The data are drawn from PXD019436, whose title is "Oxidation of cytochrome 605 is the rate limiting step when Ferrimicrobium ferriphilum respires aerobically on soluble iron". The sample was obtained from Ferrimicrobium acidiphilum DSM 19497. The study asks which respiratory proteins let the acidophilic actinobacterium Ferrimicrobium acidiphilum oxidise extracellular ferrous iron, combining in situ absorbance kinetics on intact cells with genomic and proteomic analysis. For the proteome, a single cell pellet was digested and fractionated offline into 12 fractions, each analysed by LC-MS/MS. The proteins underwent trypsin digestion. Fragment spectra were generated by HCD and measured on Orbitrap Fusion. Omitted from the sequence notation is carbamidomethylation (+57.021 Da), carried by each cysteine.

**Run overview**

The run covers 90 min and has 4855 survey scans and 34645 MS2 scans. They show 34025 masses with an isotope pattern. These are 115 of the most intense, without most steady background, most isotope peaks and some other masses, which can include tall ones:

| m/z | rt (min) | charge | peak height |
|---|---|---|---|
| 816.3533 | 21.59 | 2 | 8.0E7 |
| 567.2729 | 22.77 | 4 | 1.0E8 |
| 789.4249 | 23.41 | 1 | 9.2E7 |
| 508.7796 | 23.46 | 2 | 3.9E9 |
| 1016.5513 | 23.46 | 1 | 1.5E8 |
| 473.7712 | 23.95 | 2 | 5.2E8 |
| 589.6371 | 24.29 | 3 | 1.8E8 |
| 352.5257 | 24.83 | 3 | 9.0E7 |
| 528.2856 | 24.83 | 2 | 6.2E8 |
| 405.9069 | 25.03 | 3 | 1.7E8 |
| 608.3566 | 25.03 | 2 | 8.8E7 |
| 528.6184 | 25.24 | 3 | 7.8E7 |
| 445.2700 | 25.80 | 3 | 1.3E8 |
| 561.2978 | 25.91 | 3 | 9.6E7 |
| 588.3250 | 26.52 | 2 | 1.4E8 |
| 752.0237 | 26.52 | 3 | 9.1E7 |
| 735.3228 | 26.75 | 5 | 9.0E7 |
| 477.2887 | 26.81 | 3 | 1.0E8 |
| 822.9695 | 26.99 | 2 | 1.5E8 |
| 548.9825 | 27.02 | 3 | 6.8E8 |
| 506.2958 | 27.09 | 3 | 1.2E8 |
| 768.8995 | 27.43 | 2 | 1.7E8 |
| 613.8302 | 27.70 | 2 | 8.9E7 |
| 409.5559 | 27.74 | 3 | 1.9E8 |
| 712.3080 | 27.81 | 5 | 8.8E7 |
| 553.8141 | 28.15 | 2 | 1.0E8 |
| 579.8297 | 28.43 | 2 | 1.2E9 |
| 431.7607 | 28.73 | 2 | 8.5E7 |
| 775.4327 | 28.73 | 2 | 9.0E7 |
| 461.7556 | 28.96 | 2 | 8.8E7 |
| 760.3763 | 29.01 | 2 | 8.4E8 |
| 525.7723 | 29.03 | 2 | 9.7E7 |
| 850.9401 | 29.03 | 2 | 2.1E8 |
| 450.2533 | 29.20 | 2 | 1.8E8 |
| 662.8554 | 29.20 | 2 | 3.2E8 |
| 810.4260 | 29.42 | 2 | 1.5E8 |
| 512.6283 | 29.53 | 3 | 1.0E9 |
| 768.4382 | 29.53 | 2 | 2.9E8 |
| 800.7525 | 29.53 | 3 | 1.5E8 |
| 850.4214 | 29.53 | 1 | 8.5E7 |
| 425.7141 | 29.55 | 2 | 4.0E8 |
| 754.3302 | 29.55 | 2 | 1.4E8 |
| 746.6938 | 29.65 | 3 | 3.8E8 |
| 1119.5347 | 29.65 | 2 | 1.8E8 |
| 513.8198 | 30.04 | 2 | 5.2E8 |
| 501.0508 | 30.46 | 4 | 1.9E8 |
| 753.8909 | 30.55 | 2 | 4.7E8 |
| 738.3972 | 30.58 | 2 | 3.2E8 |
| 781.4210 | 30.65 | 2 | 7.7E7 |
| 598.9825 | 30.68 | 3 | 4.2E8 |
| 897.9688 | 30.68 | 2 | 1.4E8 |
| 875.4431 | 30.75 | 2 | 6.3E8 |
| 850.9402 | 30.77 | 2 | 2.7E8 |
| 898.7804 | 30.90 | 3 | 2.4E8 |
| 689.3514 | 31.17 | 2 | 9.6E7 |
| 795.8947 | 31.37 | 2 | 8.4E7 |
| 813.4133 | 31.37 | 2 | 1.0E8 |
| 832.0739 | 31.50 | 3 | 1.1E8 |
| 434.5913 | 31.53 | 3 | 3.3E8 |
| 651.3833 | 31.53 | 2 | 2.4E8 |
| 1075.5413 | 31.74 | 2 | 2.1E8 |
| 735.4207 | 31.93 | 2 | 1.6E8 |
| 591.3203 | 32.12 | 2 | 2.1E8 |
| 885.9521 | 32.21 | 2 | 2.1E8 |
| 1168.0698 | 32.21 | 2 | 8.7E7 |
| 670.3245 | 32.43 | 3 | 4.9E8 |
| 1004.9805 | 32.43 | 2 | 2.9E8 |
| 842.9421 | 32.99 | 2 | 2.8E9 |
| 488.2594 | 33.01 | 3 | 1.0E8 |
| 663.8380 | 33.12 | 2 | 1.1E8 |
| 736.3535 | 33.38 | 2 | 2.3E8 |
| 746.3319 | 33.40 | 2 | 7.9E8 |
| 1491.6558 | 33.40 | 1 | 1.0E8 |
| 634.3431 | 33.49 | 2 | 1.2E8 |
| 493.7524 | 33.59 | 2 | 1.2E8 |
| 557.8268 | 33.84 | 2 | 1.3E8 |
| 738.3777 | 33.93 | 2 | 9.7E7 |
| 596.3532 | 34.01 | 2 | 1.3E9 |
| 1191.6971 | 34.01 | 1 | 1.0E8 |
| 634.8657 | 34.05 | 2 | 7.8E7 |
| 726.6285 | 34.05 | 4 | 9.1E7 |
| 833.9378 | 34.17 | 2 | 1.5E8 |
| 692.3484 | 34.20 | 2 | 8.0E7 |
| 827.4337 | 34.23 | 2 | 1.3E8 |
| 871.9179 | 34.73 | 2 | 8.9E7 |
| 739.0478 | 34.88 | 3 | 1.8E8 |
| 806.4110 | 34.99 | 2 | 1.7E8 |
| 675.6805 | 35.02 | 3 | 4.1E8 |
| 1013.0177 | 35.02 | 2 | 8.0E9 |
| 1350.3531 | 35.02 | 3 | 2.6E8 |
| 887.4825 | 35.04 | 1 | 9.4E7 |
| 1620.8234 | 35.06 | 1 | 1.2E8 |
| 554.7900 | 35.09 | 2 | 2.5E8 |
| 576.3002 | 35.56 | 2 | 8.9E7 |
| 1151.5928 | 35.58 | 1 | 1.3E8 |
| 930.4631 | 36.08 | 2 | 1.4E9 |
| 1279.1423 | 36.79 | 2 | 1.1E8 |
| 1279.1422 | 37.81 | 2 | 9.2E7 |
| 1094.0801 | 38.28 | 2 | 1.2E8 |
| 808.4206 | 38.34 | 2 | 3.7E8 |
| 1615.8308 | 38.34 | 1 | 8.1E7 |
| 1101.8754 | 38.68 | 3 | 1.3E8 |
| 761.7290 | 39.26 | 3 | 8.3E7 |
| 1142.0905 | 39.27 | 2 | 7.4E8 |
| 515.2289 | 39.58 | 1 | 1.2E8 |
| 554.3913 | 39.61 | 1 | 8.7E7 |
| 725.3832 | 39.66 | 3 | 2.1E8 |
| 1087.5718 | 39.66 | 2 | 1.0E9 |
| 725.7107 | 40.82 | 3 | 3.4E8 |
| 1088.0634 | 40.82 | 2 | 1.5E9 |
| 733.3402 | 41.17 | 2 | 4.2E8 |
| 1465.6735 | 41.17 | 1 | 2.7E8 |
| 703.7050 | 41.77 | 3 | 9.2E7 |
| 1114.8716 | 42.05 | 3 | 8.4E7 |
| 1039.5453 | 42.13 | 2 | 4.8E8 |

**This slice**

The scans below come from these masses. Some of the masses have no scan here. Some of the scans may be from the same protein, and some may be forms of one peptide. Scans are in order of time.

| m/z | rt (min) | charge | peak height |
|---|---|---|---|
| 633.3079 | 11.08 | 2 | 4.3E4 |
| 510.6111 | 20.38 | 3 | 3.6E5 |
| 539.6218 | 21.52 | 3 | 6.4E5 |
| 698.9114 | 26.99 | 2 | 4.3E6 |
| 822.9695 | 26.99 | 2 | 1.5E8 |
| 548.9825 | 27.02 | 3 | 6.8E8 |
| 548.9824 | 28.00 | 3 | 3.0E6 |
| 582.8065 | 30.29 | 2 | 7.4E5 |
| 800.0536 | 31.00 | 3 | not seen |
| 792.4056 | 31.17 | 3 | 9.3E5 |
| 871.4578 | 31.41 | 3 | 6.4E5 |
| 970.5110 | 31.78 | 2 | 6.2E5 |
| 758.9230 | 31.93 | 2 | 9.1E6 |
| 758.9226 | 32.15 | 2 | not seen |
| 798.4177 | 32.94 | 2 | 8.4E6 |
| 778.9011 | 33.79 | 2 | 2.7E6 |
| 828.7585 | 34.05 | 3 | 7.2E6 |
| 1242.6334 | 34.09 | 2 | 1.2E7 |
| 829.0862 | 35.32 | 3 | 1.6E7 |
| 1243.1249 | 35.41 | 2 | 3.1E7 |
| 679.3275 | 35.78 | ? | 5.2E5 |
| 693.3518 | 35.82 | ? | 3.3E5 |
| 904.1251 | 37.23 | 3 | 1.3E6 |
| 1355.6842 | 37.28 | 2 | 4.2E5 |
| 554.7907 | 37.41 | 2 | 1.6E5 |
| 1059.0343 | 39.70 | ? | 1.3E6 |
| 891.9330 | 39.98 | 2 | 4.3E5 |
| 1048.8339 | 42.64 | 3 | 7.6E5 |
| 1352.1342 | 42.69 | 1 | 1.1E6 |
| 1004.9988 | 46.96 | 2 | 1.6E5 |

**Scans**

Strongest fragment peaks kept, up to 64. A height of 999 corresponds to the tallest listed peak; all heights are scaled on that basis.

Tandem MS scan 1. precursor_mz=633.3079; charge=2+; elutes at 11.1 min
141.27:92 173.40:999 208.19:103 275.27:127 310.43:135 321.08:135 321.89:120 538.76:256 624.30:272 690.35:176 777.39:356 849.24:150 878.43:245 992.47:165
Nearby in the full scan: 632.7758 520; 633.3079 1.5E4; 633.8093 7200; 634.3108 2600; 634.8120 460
What each peak is: y_11-NH3(2+) (538.76) | precursor-H2O(2+) (624.30) | y_7 (690.35) | y_8 (777.39) | y_9 (878.43) | y_10 (992.47)
Peptide matches:
1. TATNTSSQTGAAR	very likely

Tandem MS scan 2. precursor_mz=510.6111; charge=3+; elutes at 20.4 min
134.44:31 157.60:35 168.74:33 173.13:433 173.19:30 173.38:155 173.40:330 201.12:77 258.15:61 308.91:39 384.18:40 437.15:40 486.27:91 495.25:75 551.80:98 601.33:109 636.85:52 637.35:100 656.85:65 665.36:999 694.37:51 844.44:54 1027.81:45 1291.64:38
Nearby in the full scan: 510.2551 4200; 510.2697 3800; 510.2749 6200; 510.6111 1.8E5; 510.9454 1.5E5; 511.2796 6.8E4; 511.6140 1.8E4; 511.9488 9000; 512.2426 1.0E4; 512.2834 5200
What each peak is: a_2 (173.13) | b_2 (201.12) | b_3 (258.15) | y_5 (486.27) | y_10(2+) (495.25) | y_11(2+) (551.80) | y_12(2+) (601.33) | y_13(2+) (636.85) | b_14(2+) (656.85) | y_14(2+) (665.36) | y_7 (694.37)
Peptide matches:
1. SLGAVLSAHHAPGNAK	near certain

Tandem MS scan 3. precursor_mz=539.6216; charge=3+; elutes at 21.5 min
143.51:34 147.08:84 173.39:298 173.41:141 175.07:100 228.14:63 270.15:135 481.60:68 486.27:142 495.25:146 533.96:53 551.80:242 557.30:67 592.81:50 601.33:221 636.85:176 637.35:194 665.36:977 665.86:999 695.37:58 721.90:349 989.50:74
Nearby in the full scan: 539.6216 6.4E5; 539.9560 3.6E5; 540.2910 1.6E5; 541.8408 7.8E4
Against scan 2, the neutral mass is about 87.03 Da heavier. Recurring here: scan 2's y_5, y_10(2+), y_11(2+), y_12(2+), y_13(2+) and y_14(2+).
What each peak is: a_2 (147.08) | b_2 (175.07) | GAV internal (228.14) | b_3-H2O (270.15) | y_15(3+) (481.60) | y_5 (486.27) | y_10(2+) (495.25) | y_11(2+) (551.80) | y_6 (557.30) | y_12-NH3(2+) (592.81) | y_12(2+) (601.33) | y_13(2+) (636.85) | y_13(2+) iso1 (637.35) | y_14(2+) (665.36) | y_14(2+) iso1 (665.86) | y_15(2+) (721.90) | y_10 (989.50)
Peptide matches:
1. SSLGAVLSAHHAPGNAK	near certain

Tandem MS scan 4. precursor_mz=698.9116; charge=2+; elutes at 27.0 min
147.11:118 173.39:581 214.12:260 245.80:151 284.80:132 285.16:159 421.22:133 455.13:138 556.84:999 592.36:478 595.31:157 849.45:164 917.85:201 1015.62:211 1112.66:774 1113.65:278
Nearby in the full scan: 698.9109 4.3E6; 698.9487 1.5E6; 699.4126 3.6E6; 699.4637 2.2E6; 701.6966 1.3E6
What each peak is: y_1 (147.11) | b_2 (214.12) | b_3 (285.16) | y_11(2+) (556.84) | y_12(2+) (592.36) | y_10 (1015.62) | y_11 (1112.66)
Peptide matches:
1. VNAPASAKPITSLK	very likely

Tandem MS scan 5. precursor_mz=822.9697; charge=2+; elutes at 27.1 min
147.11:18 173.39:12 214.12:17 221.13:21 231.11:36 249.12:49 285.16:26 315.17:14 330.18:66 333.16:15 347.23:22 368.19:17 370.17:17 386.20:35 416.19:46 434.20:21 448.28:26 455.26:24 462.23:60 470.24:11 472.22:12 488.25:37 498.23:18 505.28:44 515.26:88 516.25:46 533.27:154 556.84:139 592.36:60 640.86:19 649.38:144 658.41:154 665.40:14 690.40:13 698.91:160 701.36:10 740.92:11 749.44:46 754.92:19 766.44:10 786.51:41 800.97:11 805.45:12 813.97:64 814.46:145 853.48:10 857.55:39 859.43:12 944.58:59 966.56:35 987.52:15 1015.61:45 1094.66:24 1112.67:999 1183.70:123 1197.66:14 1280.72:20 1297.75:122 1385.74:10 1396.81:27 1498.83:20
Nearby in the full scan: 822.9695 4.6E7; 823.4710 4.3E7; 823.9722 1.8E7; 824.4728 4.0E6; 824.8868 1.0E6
Against scan 4, the neutral mass is about 248.12 Da heavier. The two peak together, so the shorter may have broken off the longer in the ion source. Recurring here: that scan's y_1, y_10, y_11, y_11(2+) and y_12(2+). Shifted by that mass: that scan's b_2 to 462.23 (b_4 here), b_3 to 533.27 (b_5 here).
What each peak is: y_1 (147.11) | VN internal (214.12) | a_2 (221.13) | b_2-H2O (231.11) | b_2 (249.12) | VNA internal (285.16) | TVN internal (315.17) | b_3-H2O (330.18) | y_3 (347.23) | TVNA internal (386.20) | y_4 (448.28) | PASAK internal (455.26) | b_4 (462.23) | a_5 (505.28) | b_5-H2O (515.26) | b_5-NH3 (516.25) | b_5 (533.27) | y_11(2+) (556.84) | y_12(2+) (592.36) | y_13(2+) (649.38) | y_6 (658.41) | y_14-NH3(2+) (690.40) | y_14(2+) (698.91) | b_7 (701.36) | y_15(2+) (749.44) | y_7 (786.51) | precursor-H2O(2+) (813.97) | precursor-NH3(2+) (814.46) | y_8 (857.55) | b_9 (859.43) | y_9 (944.58) | b_10 (987.52) | y_10 (1015.61) | y_11-H2O (1094.66) | y_11 (1112.67) | y_12 (1183.70) | b_12 (1197.66) | y_13 (1297.75) | b_14 (1385.74) | y_14 (1396.81) | b_15 (1498.83)
Peptide matches:
1. FTVNAPASAKPITSLK	near certain

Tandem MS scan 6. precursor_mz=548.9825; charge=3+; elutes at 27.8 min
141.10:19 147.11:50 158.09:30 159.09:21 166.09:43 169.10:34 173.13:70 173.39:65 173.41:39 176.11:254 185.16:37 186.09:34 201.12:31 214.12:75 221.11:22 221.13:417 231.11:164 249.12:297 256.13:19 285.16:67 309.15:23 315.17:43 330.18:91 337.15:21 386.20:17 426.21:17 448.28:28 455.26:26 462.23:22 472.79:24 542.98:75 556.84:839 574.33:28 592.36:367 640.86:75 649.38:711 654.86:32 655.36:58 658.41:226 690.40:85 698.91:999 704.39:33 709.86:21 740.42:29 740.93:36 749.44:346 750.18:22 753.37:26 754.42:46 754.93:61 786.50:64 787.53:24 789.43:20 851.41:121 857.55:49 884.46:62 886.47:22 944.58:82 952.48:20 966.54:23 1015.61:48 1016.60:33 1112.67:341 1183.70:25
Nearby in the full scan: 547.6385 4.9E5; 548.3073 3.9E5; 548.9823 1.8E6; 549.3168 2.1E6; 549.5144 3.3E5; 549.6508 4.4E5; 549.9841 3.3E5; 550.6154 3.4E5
The same neutral mass as scan 5, at another charge. Recurring here: scan 5's y_10, y_11, y_11(2+), y_12, y_12(2+), y_13(2+), y_14(2+) and y_15(2+).
What each peak is: AP-CO internal (141.10) | y_1 (147.11) | NA-CO internal (158.09) | AP internal (169.10) | TV-CO internal (173.13) | NA internal (186.09) | TV internal (201.12) | VN internal (214.12) | a_2 (221.13) | b_2-H2O (231.11) | b_2 (249.12) | VNA internal (285.16) | TVN internal (315.17) | b_3-H2O (330.18) | TVNA internal (386.20) | y_4 (448.28) | b_4 (462.23) | y_9(2+) (472.79) | precursor-H2O(3+) (542.98) | y_11(2+) (556.84) | y_12(2+) (592.36) | y_13(2+) (649.38) | y_6 (658.41) | y_14-NH3(2+) (690.40) | y_14(2+) (698.91) | y_15-NH3(2+) (740.93) | y_15(2+) (749.44) | y_7 (786.50) | y_8 (857.55) | y_9 (944.58) | y_10 (1015.61) | y_11 (1112.67) | y_12 (1183.70)
Peptide matches:
1. FTVNAPASAKPITSLK	near certain

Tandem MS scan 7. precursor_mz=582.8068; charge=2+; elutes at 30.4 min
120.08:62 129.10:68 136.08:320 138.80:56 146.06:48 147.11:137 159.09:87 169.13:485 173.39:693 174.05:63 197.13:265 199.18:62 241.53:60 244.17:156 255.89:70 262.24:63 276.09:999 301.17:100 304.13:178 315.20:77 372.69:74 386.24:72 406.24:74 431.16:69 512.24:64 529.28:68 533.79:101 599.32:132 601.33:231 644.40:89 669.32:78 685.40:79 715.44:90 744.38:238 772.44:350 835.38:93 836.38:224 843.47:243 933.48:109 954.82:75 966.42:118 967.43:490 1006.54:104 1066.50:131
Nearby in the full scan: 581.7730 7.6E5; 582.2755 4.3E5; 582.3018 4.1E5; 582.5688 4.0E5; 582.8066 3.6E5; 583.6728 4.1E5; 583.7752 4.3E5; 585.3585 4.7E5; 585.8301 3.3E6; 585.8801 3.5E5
What each peak is: y_1-H2O (129.10) | immonium Y (136.08) | y_1 (147.11) | immonium W (159.09) | y_2 (244.17) | b_3-H2O (304.13) | y_3 (315.20) | y_4 (386.24) | y_6 (685.40) | y_7 (772.44) | y_8 (843.47) | y_9 (1006.54)
Peptide matches:
1. GTYASWIAAPK	near certain

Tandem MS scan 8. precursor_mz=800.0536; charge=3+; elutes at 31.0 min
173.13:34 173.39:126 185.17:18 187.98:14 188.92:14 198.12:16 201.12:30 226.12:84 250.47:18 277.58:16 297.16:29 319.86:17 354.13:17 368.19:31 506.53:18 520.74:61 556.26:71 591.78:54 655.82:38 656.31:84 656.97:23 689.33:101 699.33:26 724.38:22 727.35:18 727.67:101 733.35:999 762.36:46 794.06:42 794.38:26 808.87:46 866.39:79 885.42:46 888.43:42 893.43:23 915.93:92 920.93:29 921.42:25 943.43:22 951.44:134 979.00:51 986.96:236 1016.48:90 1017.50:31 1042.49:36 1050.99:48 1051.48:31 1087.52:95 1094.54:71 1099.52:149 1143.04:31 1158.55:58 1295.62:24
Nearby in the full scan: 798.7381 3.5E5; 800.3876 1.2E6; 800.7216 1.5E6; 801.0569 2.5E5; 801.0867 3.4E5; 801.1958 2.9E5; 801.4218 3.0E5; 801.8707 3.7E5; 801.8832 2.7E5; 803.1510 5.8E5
What each peak is: a_2 (173.13) | b_2 (201.12) | PQA internal (297.16) | PQAA internal (368.19) | y_22(3+) (733.35) | y_23(3+) (762.36) | precursor-H2O(3+) (794.06) | precursor-NH3(3+) (794.38) | y_16(2+) (808.87) | y_17(2+) (866.39) | y_8 (888.43) | y_18(2+) (915.93) | y_19(2+) (951.44) | y_20(2+) (986.96) | y_10 (1016.48) | y_21-NH3(2+) (1042.49) | y_21(2+) (1050.99) | y_11 (1087.52) | y_22(2+) (1099.52) | y_23(2+) (1143.04) | y_12 (1158.55) | y_13 (1295.62)
Peptide matches:
1. ISPQAAVDASYHAAGASPTSFHVN	near certain

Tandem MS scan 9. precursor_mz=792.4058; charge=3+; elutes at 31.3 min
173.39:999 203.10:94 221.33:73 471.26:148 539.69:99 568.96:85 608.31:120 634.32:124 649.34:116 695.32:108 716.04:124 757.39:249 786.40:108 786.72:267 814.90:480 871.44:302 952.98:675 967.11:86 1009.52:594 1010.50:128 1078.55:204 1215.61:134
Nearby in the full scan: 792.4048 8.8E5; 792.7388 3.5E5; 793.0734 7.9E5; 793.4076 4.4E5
What each peak is: b_4 (471.26) | y_12(2+) (608.31) | b_5 (634.32) | b_12(2+) (649.34) | y_16(2+) (757.39) | precursor-H2O(3+) (786.40) | precursor-NH3(3+) (786.72) | y_17(2+) (814.90) | y_18(2+) (871.44) | y_19(2+) (952.98) | y_20(2+) (1009.52) | y_11 (1078.55) | y_12 (1215.61)
Peptide matches:
1. NDKLYIN[+0.9840]AGGIHGSGLSVTSGWK	very likely

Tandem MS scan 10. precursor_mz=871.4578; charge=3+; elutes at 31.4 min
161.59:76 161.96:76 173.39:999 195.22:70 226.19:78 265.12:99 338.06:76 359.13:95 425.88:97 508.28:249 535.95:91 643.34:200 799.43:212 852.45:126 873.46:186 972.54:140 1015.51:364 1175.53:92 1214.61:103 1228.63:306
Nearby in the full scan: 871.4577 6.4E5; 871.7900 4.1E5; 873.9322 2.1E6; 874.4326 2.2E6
What each peak is: y_4 (508.28) | b_14(2+) (643.34) | b_17(2+) (799.43) | y_8 (852.45) | b_9 (873.46) | b_10 (972.54) | y_9 (1015.51) | y_11 (1228.63)
Peptide matches:
1. KITADGSSIVGGQAVNVYTATAPYTK	very likely

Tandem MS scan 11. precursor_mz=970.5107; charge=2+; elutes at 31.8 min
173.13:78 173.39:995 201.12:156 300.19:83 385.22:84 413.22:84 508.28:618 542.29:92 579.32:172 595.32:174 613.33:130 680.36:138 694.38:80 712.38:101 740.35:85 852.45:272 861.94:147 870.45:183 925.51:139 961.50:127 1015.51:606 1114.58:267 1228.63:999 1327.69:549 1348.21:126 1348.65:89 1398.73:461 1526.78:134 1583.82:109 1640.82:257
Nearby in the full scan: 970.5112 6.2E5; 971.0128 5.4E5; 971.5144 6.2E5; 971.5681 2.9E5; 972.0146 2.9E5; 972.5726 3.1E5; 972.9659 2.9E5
Compared with scan 10, this peptide measures about 672.34 Da lighter. Shared peaks include scan 10's y_4, y_8, y_9 and y_11. Moved by the same mass: that scan's b_9 to 201.12 (b_2 here), b_10 to 300.19 (b_3 here).
What each peak is: a_2 (173.13) | b_2 (201.12) | b_3 (300.19) | QAVN internal (413.22) | y_4 (508.28) | b_6 (542.29) | y_5 (579.32) | b_7-H2O (595.32) | b_7 (613.33) | y_6 (680.36) | b_8-H2O (694.38) | y_8 (852.45) | y_17-NH3(2+) (861.94) | y_17(2+) (870.45) | b_10 (925.51) | precursor-H2O(2+) (961.50) | y_9 (1015.51) | y_10 (1114.58) | y_11 (1228.63) | y_12 (1327.69) | y_13 (1398.73) | y_14 (1526.78) | y_15 (1583.82) | y_16 (1640.82)
Peptide matches:
1. SIVGGQAVNVYTATAPYTK	near certain

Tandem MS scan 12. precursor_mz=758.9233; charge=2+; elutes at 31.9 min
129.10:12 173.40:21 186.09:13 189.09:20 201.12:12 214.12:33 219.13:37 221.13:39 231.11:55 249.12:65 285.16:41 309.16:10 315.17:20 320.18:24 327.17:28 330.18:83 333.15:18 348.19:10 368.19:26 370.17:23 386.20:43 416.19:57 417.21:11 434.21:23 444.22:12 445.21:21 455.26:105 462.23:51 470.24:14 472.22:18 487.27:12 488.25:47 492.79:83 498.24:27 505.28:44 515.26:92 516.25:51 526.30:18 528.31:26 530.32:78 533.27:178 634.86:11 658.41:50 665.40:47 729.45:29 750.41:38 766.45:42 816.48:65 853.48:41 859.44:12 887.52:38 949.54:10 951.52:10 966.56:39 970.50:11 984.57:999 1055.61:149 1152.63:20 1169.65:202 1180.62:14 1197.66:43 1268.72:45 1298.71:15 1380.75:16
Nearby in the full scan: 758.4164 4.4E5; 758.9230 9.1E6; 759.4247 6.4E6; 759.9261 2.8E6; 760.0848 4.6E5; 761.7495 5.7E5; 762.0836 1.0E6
Against scan 5, the neutral mass is about 128.09 Da lighter. Shared peaks include scan 5's b_2, b_4, b_5, b_9 and b_12. Moved by the same mass: that scan's y_3 to 219.13 (y_2 here), y_4 to 320.18 (y_3 here), y_6 to 530.32 (y_5 here), y_7 to 658.41 (y_6 here), y_8 to 729.45 (y_7 here).
What each peak is: NA internal (186.09) | TS internal (189.09) | y_2-H2O (201.12) | VN internal (214.12) | y_2 (219.13) | a_2 (221.13) | b_2-H2O (231.11) | b_2 (249.12) | VNA internal (285.16) | TVN internal (315.17) | y_3 (320.18) | APAS internal (327.17) | b_3-H2O (330.18) | b_3 (348.19) | TVNA internal (386.20) | b_4-H2O (444.22) | b_4-NH3 (445.21) | PASAK internal (455.26) | b_4 (462.23) | y_10(2+) (492.79) | a_5 (505.28) | b_5-H2O (515.26) | b_5-NH3 (516.25) | y_11(2+) (528.31) | y_5 (530.32) | b_5 (533.27) | y_13(2+) (634.86) | y_6 (658.41) | y_7 (729.45) | precursor-NH3(2+) (750.41) | y_8 (816.48) | b_9 (859.44) | y_9 (887.52) | y_10-H2O (966.56) | b_10-NH3 (970.50) | y_10 (984.57) | y_11 (1055.61) | y_12-NH3 (1152.63) | y_12 (1169.65) | b_12 (1197.66) | y_13 (1268.72) | b_13 (1298.71)
Peptide matches:
1. FTVNAPASAKPITSL	near certain

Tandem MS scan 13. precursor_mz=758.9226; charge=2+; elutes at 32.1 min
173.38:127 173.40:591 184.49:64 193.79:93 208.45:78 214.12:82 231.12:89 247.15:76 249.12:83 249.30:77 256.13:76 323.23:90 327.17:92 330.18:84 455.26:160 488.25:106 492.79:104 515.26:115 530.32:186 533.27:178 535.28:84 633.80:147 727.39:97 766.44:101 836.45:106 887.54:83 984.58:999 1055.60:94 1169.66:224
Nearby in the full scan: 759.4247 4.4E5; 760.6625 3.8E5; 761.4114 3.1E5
The same precursor as scan 12 and at about the same time. The peaks in common include that scan's b_2, b_5, y_5, y_10, y_10(2+) and y_12.
What each peak is: VN internal (214.12) | b_2-H2O (231.12) | b_2 (249.12) | PAS internal (256.13) | APAS internal (327.17) | b_3-H2O (330.18) | PASAK internal (455.26) | y_10(2+) (492.79) | b_5-H2O (515.26) | y_5 (530.32) | b_5 (533.27) | y_10 (984.58) | y_12 (1169.66)
Peptide matches:
1. FTVNAPASAKPITSL	very likely

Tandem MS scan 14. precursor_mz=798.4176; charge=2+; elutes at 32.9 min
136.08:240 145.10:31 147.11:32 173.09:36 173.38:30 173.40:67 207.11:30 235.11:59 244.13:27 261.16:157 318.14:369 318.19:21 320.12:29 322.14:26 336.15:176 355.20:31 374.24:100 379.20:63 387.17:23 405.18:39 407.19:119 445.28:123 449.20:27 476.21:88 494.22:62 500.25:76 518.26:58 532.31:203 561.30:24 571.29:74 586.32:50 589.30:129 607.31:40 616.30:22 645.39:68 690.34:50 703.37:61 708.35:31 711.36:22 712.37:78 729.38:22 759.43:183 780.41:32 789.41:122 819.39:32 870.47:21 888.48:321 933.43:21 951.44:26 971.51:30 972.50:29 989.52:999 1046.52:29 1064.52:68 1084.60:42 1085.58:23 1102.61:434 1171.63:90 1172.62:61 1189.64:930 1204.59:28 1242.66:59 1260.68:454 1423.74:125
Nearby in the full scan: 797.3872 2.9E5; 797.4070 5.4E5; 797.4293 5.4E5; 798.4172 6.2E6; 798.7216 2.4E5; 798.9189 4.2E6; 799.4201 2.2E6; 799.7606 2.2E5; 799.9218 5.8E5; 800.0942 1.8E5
What each peak is: immonium Y (136.08) | a_2 (145.10) | y_1 (147.11) | b_2 (173.09) | YA-CO internal (207.11) | YA internal (235.11) | y_2-NH3 (244.13) | y_2 (261.16) | b_3-H2O (318.14) | YAS internal (322.14) | b_3 (336.15) | y_3 (374.24) | a_4 (379.20) | b_4 (407.19) | y_4 (445.28) | b_5-H2O (476.21) | b_5 (494.22) | y_5 (532.31) | y_11-H2O(2+) (586.32) | b_6-H2O (589.30) | b_6 (607.31) | y_6 (645.39) | b_7-H2O (690.34) | y_13-H2O(2+) (703.37) | b_7 (708.35) | y_13(2+) (712.37) | y_7 (759.43) | precursor-H2O(2+) (789.41) | b_8-H2O (819.39) | y_8-H2O (870.47) | y_8 (888.48) | b_9-H2O (933.43) | b_9 (951.44) | y_9-H2O (971.51) | y_9-NH3 (972.50) | y_9 (989.52) | b_10-H2O (1046.52) | b_10 (1064.52) | y_10-H2O (1084.60) | y_10-NH3 (1085.58) | y_10 (1102.61) | y_11-H2O (1171.63) | y_11-NH3 (1172.62) | y_11 (1189.64) | b_12-H2O (1204.59) | y_12-H2O (1242.66) | y_12 (1260.68) | y_13 (1423.74)
Peptide matches:
1. ATYASLTENLSALNK	near certain

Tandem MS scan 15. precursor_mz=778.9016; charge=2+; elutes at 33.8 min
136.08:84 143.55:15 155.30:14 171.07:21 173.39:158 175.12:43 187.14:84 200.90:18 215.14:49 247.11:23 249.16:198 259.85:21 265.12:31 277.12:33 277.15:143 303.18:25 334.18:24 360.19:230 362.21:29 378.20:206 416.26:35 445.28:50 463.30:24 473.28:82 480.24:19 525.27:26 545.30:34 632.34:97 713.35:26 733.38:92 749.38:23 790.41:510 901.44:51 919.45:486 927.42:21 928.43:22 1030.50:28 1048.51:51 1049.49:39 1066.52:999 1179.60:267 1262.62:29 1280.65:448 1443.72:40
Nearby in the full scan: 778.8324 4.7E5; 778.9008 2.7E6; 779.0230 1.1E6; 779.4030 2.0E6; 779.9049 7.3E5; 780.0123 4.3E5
What each peak is: immonium Y (136.08) | y_1 (175.12) | TI-CO internal (187.14) | TI internal (215.14) | YT-H2O internal (247.11) | a_2 (249.16) | YT internal (265.12) | FE internal (277.12) | b_2 (277.15) | y_2 (303.18) | b_3-H2O (360.19) | TIF internal (362.21) | b_3 (378.20) | y_3 (416.26) | b_4-H2O (473.28) | YTIF internal (525.27) | y_4 (545.30) | y_5 (632.34) | y_12-H2O(2+) (713.35) | y_6 (733.38) | y_7 (790.41) | y_8-H2O (901.44) | y_8 (919.45) | y_9-H2O (1048.51) | y_9-NH3 (1049.49) | y_9 (1066.52) | y_10 (1179.60) | y_11 (1280.65) | y_12 (1443.72)
Peptide matches:
1. IYTIFEGTSEIQR	near certain

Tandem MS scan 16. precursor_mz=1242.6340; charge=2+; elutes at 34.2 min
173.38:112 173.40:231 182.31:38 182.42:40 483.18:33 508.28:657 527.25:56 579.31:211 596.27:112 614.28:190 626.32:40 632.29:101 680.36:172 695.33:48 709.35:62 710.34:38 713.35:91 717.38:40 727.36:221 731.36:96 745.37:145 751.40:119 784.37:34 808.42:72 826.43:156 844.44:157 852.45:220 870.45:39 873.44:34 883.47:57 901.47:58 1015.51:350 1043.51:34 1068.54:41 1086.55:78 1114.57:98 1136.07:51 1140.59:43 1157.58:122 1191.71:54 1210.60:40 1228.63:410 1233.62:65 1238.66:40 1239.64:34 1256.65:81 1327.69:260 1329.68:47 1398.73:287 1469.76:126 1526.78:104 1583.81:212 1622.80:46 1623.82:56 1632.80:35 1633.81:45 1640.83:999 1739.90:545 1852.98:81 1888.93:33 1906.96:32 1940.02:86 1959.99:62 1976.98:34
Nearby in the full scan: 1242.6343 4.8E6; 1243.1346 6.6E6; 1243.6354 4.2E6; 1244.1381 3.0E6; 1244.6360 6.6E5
Compared with scan 10, this peptide measures about 128.10 Da lighter. Recurring here: that scan's y_4, y_8, y_9 and y_11. Shifted by that mass: that scan's b_9 to 745.37 (b_8 here), b_10 to 844.44 (b_9 here).
What each peak is: y_4 (508.28) | b_6-H2O (527.25) | y_5 (579.31) | b_7-H2O (614.28) | b_7 (632.29) | y_6 (680.36) | a_8 (717.38) | b_8-H2O (727.36) | b_8 (745.37) | y_7 (751.40) | b_9-H2O (826.43) | b_9 (844.44) | y_8 (852.45) | y_17(2+) (870.45) | b_10 (901.47) | y_9 (1015.51) | b_12-H2O (1068.54) | b_12 (1086.55) | y_10 (1114.57) | b_13 (1157.58) | y_11 (1228.63) | b_14 (1256.65) | y_12 (1327.69) | y_13 (1398.73) | b_16 (1469.76) | y_14 (1526.78) | y_15 (1583.81) | y_16-NH3 (1623.82) | y_16 (1640.83) | y_17 (1739.90) | y_18 (1852.98) | b_20-NH3 (1888.93) | y_19 (1940.02) | b_21 (1976.98)
Peptide matches:
1. ITADGSSIVGGQAVNVYTATAPYTK	near certain

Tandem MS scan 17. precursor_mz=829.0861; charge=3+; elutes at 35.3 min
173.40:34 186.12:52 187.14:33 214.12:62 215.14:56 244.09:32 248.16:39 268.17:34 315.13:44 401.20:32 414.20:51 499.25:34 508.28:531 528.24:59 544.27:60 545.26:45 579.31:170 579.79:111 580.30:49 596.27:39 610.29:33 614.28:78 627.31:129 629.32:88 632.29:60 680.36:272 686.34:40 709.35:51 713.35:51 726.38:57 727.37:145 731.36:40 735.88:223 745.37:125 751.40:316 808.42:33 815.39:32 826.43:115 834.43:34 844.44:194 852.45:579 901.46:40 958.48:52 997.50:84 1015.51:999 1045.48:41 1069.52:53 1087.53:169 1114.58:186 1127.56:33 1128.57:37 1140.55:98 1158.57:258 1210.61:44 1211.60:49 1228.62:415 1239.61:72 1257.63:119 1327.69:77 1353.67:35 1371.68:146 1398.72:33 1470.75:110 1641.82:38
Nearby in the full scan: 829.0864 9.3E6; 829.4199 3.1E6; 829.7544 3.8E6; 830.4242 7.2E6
Against scan 16, this peptide measures about 0.98 Da heavier. Shared peaks include that scan's y_6, y_7, y_8, y_9, y_10, y_11, y_12 and y_13. Shifted by that mass: scan 16's b_12 to 1087.53, b_13 to 1158.57, b_14 to 1257.63, b_16 to 1470.75, y_16 to 1641.82.
What each peak is: VN-CO internal (186.12) | a_2 (187.14) | VN internal (214.12) | b_2 (215.14) | ADG internal (244.09) | y_2 (248.16) | b_3-H2O (268.17) | GGQ[+0.9840]A internal (315.13) | b_4 (401.20) | Q[+0.9840]AVN internal (414.20) | y_9-H2O(2+) (499.25) | y_4 (508.28) | b_6 (545.26) | y_5 (579.31) | b_7-H2O (614.28) | b_7 (632.29) | y_6 (680.36) | b_8-H2O (727.37) | b_8 (745.37) | y_7 (751.40) | b_9-H2O (826.43) | y_8-H2O (834.43) | b_9 (844.44) | y_8 (852.45) | b_10 (901.46) | b_11 (958.48) | y_9-H2O (997.50) | y_9 (1015.51) | b_12-H2O (1069.52) | b_12 (1087.53) | y_10 (1114.58) | b_13-H2O (1140.55) | b_13 (1158.57) | y_11-H2O (1210.61) | y_11-NH3 (1211.60) | y_11 (1228.62) | b_14-H2O (1239.61) | b_14 (1257.63) | y_12 (1327.69) | b_15-H2O (1353.67) | b_15 (1371.68) | y_13 (1398.72) | b_16 (1470.75) | y_16 (1641.82)
Peptide matches:
1. ITADGSSIVGGQ[+0.9840]AVNVYTATAPYTK	near certain

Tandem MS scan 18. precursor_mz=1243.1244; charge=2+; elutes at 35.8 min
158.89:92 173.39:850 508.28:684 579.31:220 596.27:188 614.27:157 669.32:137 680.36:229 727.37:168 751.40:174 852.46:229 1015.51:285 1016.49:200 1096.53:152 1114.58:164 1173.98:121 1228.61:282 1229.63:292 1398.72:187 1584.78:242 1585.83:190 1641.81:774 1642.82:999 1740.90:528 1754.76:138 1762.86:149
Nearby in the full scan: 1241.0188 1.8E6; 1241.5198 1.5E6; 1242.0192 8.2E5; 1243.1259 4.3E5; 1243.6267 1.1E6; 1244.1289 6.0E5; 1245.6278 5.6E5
The same neutral mass as scan 17, at another charge and at about the same time. The peaks in common include that scan's y_6, y_7, y_8, y_9, y_10, y_11, y_13 and y_16.
What each peak is: y_4 (508.28) | y_5 (579.31) | b_7-H2O (614.27) | y_6 (680.36) | b_8-H2O (727.37) | y_7 (751.40) | y_8 (852.46) | y_9 (1015.51) | y_10 (1114.58) | y_11 (1228.61) | y_13 (1398.72) | y_15 (1584.78) | y_16 (1641.81) | y_16 iso1 (1642.82) | y_17 (1740.90)
Peptide matches:
1. ITADGSSIVGGQ[+0.9840]AVNVYTATAPYTK	very likely

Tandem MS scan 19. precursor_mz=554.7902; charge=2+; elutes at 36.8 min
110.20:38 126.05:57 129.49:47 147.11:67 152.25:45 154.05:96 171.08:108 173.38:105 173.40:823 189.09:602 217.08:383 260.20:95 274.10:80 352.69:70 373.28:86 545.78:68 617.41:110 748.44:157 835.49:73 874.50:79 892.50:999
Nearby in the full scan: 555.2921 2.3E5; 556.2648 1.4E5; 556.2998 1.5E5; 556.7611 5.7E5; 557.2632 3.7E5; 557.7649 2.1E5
What each peak is: y_1 (147.11) | a_2 (189.09) | b_2 (217.08) | y_2 (260.20) | b_3 (274.10) | y_3 (373.28) | precursor-H2O(2+) (545.78) | y_5 (617.41) | y_6 (748.44) | y_7 (835.49) | y_8-H2O (874.50) | y_8 (892.50)
Peptide matches:
1. SEGSMLMLLK	near certain

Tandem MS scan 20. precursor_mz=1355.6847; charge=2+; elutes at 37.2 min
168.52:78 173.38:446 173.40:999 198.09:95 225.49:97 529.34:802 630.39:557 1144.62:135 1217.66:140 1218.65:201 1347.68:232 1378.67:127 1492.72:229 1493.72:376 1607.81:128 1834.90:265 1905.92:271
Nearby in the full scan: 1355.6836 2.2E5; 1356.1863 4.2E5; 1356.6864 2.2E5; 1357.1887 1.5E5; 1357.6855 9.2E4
What each peak is: y_5 (529.34) | y_6 (630.39) | y_11 (1144.62) | b_11 (1217.66) | b_11 iso1 (1218.65) | y_14 (1493.72) | y_17 (1834.90) | y_18 (1905.92)
Peptide matches:
1. VISLQTYANNIDSM[+15.9949]ASN[+0.9840]QITPTAIK	toss-up
2. VISLQTYANNIDSM[+15.9949]ASNQ[+0.9840]ITPTAIK	long shot

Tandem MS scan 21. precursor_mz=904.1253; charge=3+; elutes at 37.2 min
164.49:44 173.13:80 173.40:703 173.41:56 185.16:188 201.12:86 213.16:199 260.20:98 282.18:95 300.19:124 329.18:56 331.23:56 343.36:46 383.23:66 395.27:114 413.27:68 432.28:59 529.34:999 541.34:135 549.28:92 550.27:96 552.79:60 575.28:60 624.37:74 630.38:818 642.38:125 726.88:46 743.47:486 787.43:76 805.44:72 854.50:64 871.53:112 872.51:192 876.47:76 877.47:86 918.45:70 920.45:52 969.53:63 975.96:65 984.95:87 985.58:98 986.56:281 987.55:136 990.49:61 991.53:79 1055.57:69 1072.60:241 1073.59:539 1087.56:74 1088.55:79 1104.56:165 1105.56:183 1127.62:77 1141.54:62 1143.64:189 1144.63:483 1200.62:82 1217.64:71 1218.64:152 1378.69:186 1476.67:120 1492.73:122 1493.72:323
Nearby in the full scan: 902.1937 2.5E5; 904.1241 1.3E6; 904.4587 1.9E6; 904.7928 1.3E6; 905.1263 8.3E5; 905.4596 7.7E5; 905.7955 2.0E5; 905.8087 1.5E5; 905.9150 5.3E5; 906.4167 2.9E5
What each peak is: IS-CO internal (173.13) | a_2 (185.16) | IS internal (201.12) | b_2 (213.16) | y_2 (260.20) | b_3-H2O (282.18) | b_3 (300.19) | SLQ internal (329.18) | y_3 (331.23) | PTAI internal (383.23) | b_4-H2O (395.27) | b_4 (413.27) | y_4 (432.28) | y_5 (529.34) | b_5 (541.34) | b_6-H2O (624.37) | y_6 (630.38) | b_6 (642.38) | y_7 (743.47) | b_7-H2O (787.43) | b_7 (805.44) | y_8-H2O (854.50) | y_8 (872.51) | b_8 (876.47) | b_8 iso1 (877.47) | y_9-NH3 (969.53) | y_9 (986.56) | y_10-H2O (1055.57) | y_10 (1073.59) | b_10-NH3 (1087.56) | b_10 (1104.56) | b_10 iso1 (1105.56) | y_11 (1144.63) | b_11-NH3 (1200.62) | b_11 (1217.64) | y_13 (1378.69) | y_14-NH3 (1476.67) | y_14 (1493.72)
Peptide matches:
1. VISLQTYANNIDSM[+15.9949]ASNQ[+0.9840]ITPTAIK	likely
2. VISLQTYANNIDSM[+15.9949]ASN[+0.9840]QITPTAIK	long shot

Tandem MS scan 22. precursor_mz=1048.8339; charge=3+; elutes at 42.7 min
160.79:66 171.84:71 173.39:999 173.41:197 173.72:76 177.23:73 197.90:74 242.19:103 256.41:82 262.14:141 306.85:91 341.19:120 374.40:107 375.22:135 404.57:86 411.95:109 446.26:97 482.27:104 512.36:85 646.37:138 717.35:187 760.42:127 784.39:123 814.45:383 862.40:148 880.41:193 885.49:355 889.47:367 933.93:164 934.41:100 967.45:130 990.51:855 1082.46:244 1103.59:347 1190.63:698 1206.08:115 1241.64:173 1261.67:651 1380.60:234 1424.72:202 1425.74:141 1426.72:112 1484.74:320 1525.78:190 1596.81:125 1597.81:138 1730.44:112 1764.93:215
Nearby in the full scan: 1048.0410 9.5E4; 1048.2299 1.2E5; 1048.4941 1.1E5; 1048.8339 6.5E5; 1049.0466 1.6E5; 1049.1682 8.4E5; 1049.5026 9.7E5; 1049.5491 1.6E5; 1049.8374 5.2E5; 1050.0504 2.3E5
What each peak is: y_2 (262.14) | b_4-H2O (341.19) | y_3 (375.22) | y_4 (446.26) | y_6 (646.37) | b_8 (717.35) | y_7 (760.42) | b_9-H2O (862.40) | b_9 (880.41) | y_8 (889.47) | b_10 (967.45) | y_9 (990.51) | b_11 (1082.46) | y_10 (1103.59) | y_11 (1190.63) | y_23-NH3(2+) (1206.08) | y_12 (1261.67) | b_14 (1380.60) | y_13 (1424.72) | y_14 (1525.78) | y_15 (1596.81) | y_15 iso1 (1597.81) | y_17 (1764.93)
Peptide matches:
1. GSTISGDVYSDPSNPAATYASLTENLSALN[+0.9840]K	near certain

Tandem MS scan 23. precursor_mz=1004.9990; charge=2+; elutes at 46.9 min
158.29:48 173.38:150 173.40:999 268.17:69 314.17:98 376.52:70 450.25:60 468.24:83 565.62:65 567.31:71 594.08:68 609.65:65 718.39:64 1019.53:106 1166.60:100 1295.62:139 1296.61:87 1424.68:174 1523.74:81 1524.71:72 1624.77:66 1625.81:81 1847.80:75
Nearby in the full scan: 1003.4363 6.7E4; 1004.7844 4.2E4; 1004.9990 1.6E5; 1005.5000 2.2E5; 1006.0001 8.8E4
What each peak is: b_3 (314.17) | b_5-H2O (468.24) | b_6-H2O (567.31) | y_7 (718.39) | y_10 (1019.53) | y_11 (1166.60) | y_12 (1295.62) | y_13 (1424.68) | y_14 (1523.74) | y_15 (1624.77)
Peptide matches:
1. EAIATVEEFSDVAQAMLGK	very likely

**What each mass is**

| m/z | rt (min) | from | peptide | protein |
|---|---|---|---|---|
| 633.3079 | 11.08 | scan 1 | TATNTSSQTGAAR | Lipoprotein (A0A0D8FT10) |
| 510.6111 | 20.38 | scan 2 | SLGAVLSAHHAPGNAK | Lipoprotein (A0A0D8FT10) |
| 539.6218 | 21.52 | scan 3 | SSLGAVLSAHHAPGNAK | Lipoprotein (A0A0D8FT10) |
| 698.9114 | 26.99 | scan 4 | VNAPASAKPITSLK | Lipoprotein (A0A0D8FT10) |
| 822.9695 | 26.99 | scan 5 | FTVNAPASAKPITSLK | Lipoprotein (A0A0D8FT10) |
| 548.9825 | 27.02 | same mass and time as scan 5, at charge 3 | FTVNAPASAKPITSLK | Lipoprotein (A0A0D8FT10) |
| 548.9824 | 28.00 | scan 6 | FTVNAPASAKPITSLK | Lipoprotein (A0A0D8FT10) |
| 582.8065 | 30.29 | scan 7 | GTYASWIAAPK | boxB |
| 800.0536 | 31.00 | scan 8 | ISPQAAVDASYHAAGASPTSFHVN | Lipoprotein (A0A0D8FT10) |
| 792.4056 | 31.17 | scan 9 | NDKLYIN[+0.9840]AGGIHGSGLSVTSGWK | Lipoprotein (A0A0D8FT10) |
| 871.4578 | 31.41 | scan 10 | KITADGSSIVGGQAVNVYTATAPYTK | Lipoprotein (A0A0D8FT10) |
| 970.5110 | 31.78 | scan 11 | SIVGGQAVNVYTATAPYTK | Lipoprotein (A0A0D8FT10) |
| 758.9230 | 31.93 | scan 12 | FTVNAPASAKPITSL | Lipoprotein (A0A0D8FT10) |
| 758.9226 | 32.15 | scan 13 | FTVNAPASAKPITSL | Lipoprotein (A0A0D8FT10) |
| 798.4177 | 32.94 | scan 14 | ATYASLTENLSALNK | Lipoprotein (A0A0D8FT10) |
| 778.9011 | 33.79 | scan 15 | IYTIFEGTSEIQR | acdA4 |
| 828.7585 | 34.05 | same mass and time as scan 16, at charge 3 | ITADGSSIVGGQAVNVYTATAPYTK | Lipoprotein (A0A0D8FT10) |
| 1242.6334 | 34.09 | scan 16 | ITADGSSIVGGQAVNVYTATAPYTK | Lipoprotein (A0A0D8FT10) |
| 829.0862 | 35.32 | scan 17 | ITADGSSIVGGQ[+0.9840]AVNVYTATAPYTK | Lipoprotein (A0A0D8FT10) |
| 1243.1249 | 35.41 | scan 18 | ITADGSSIVGGQ[+0.9840]AVNVYTATAPYTK | Lipoprotein (A0A0D8FT10) |
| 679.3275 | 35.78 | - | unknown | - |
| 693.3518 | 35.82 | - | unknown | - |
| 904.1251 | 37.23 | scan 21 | VISLQTYANNIDSM[+15.9949]ASNQ[+0.9840]ITPTAIK (site uncertain) | Lipoprotein (A0A0D8FT10) |
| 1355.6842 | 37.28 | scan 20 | VISLQTYANNIDSM[+15.9949]ASN[+0.9840]QITPTAIK (site uncertain) | Lipoprotein (A0A0D8FT10) |
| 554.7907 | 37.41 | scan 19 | SEGSMLMLLK | Lipoprotein (A0A0D8FT10) |
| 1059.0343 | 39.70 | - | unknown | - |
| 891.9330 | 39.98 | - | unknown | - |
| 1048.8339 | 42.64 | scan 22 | GSTISGDVYSDPSNPAATYASLTENLSALN[+0.9840]K | Lipoprotein (A0A0D8FT10) |
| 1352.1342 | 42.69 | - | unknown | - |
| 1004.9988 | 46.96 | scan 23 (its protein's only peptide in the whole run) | EAIATVEEFSDVAQAMLGK | PDZ domain-containing protein (A0A0D8FSU0) (rests on one peptide) |

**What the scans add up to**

- Scans 1, 2, 3, 4, 5, 6, 8, 9, 10, 11, 12, 13, 14, 16, 17, 18, 19, 20, 21 and 22: 15 peptides of Lipoprotein (FEAC_17750, A0A0D8FT10). These scans cover residues 31-67, 81-169, 184-209, 223-239 and 290-305 of its 307 residues.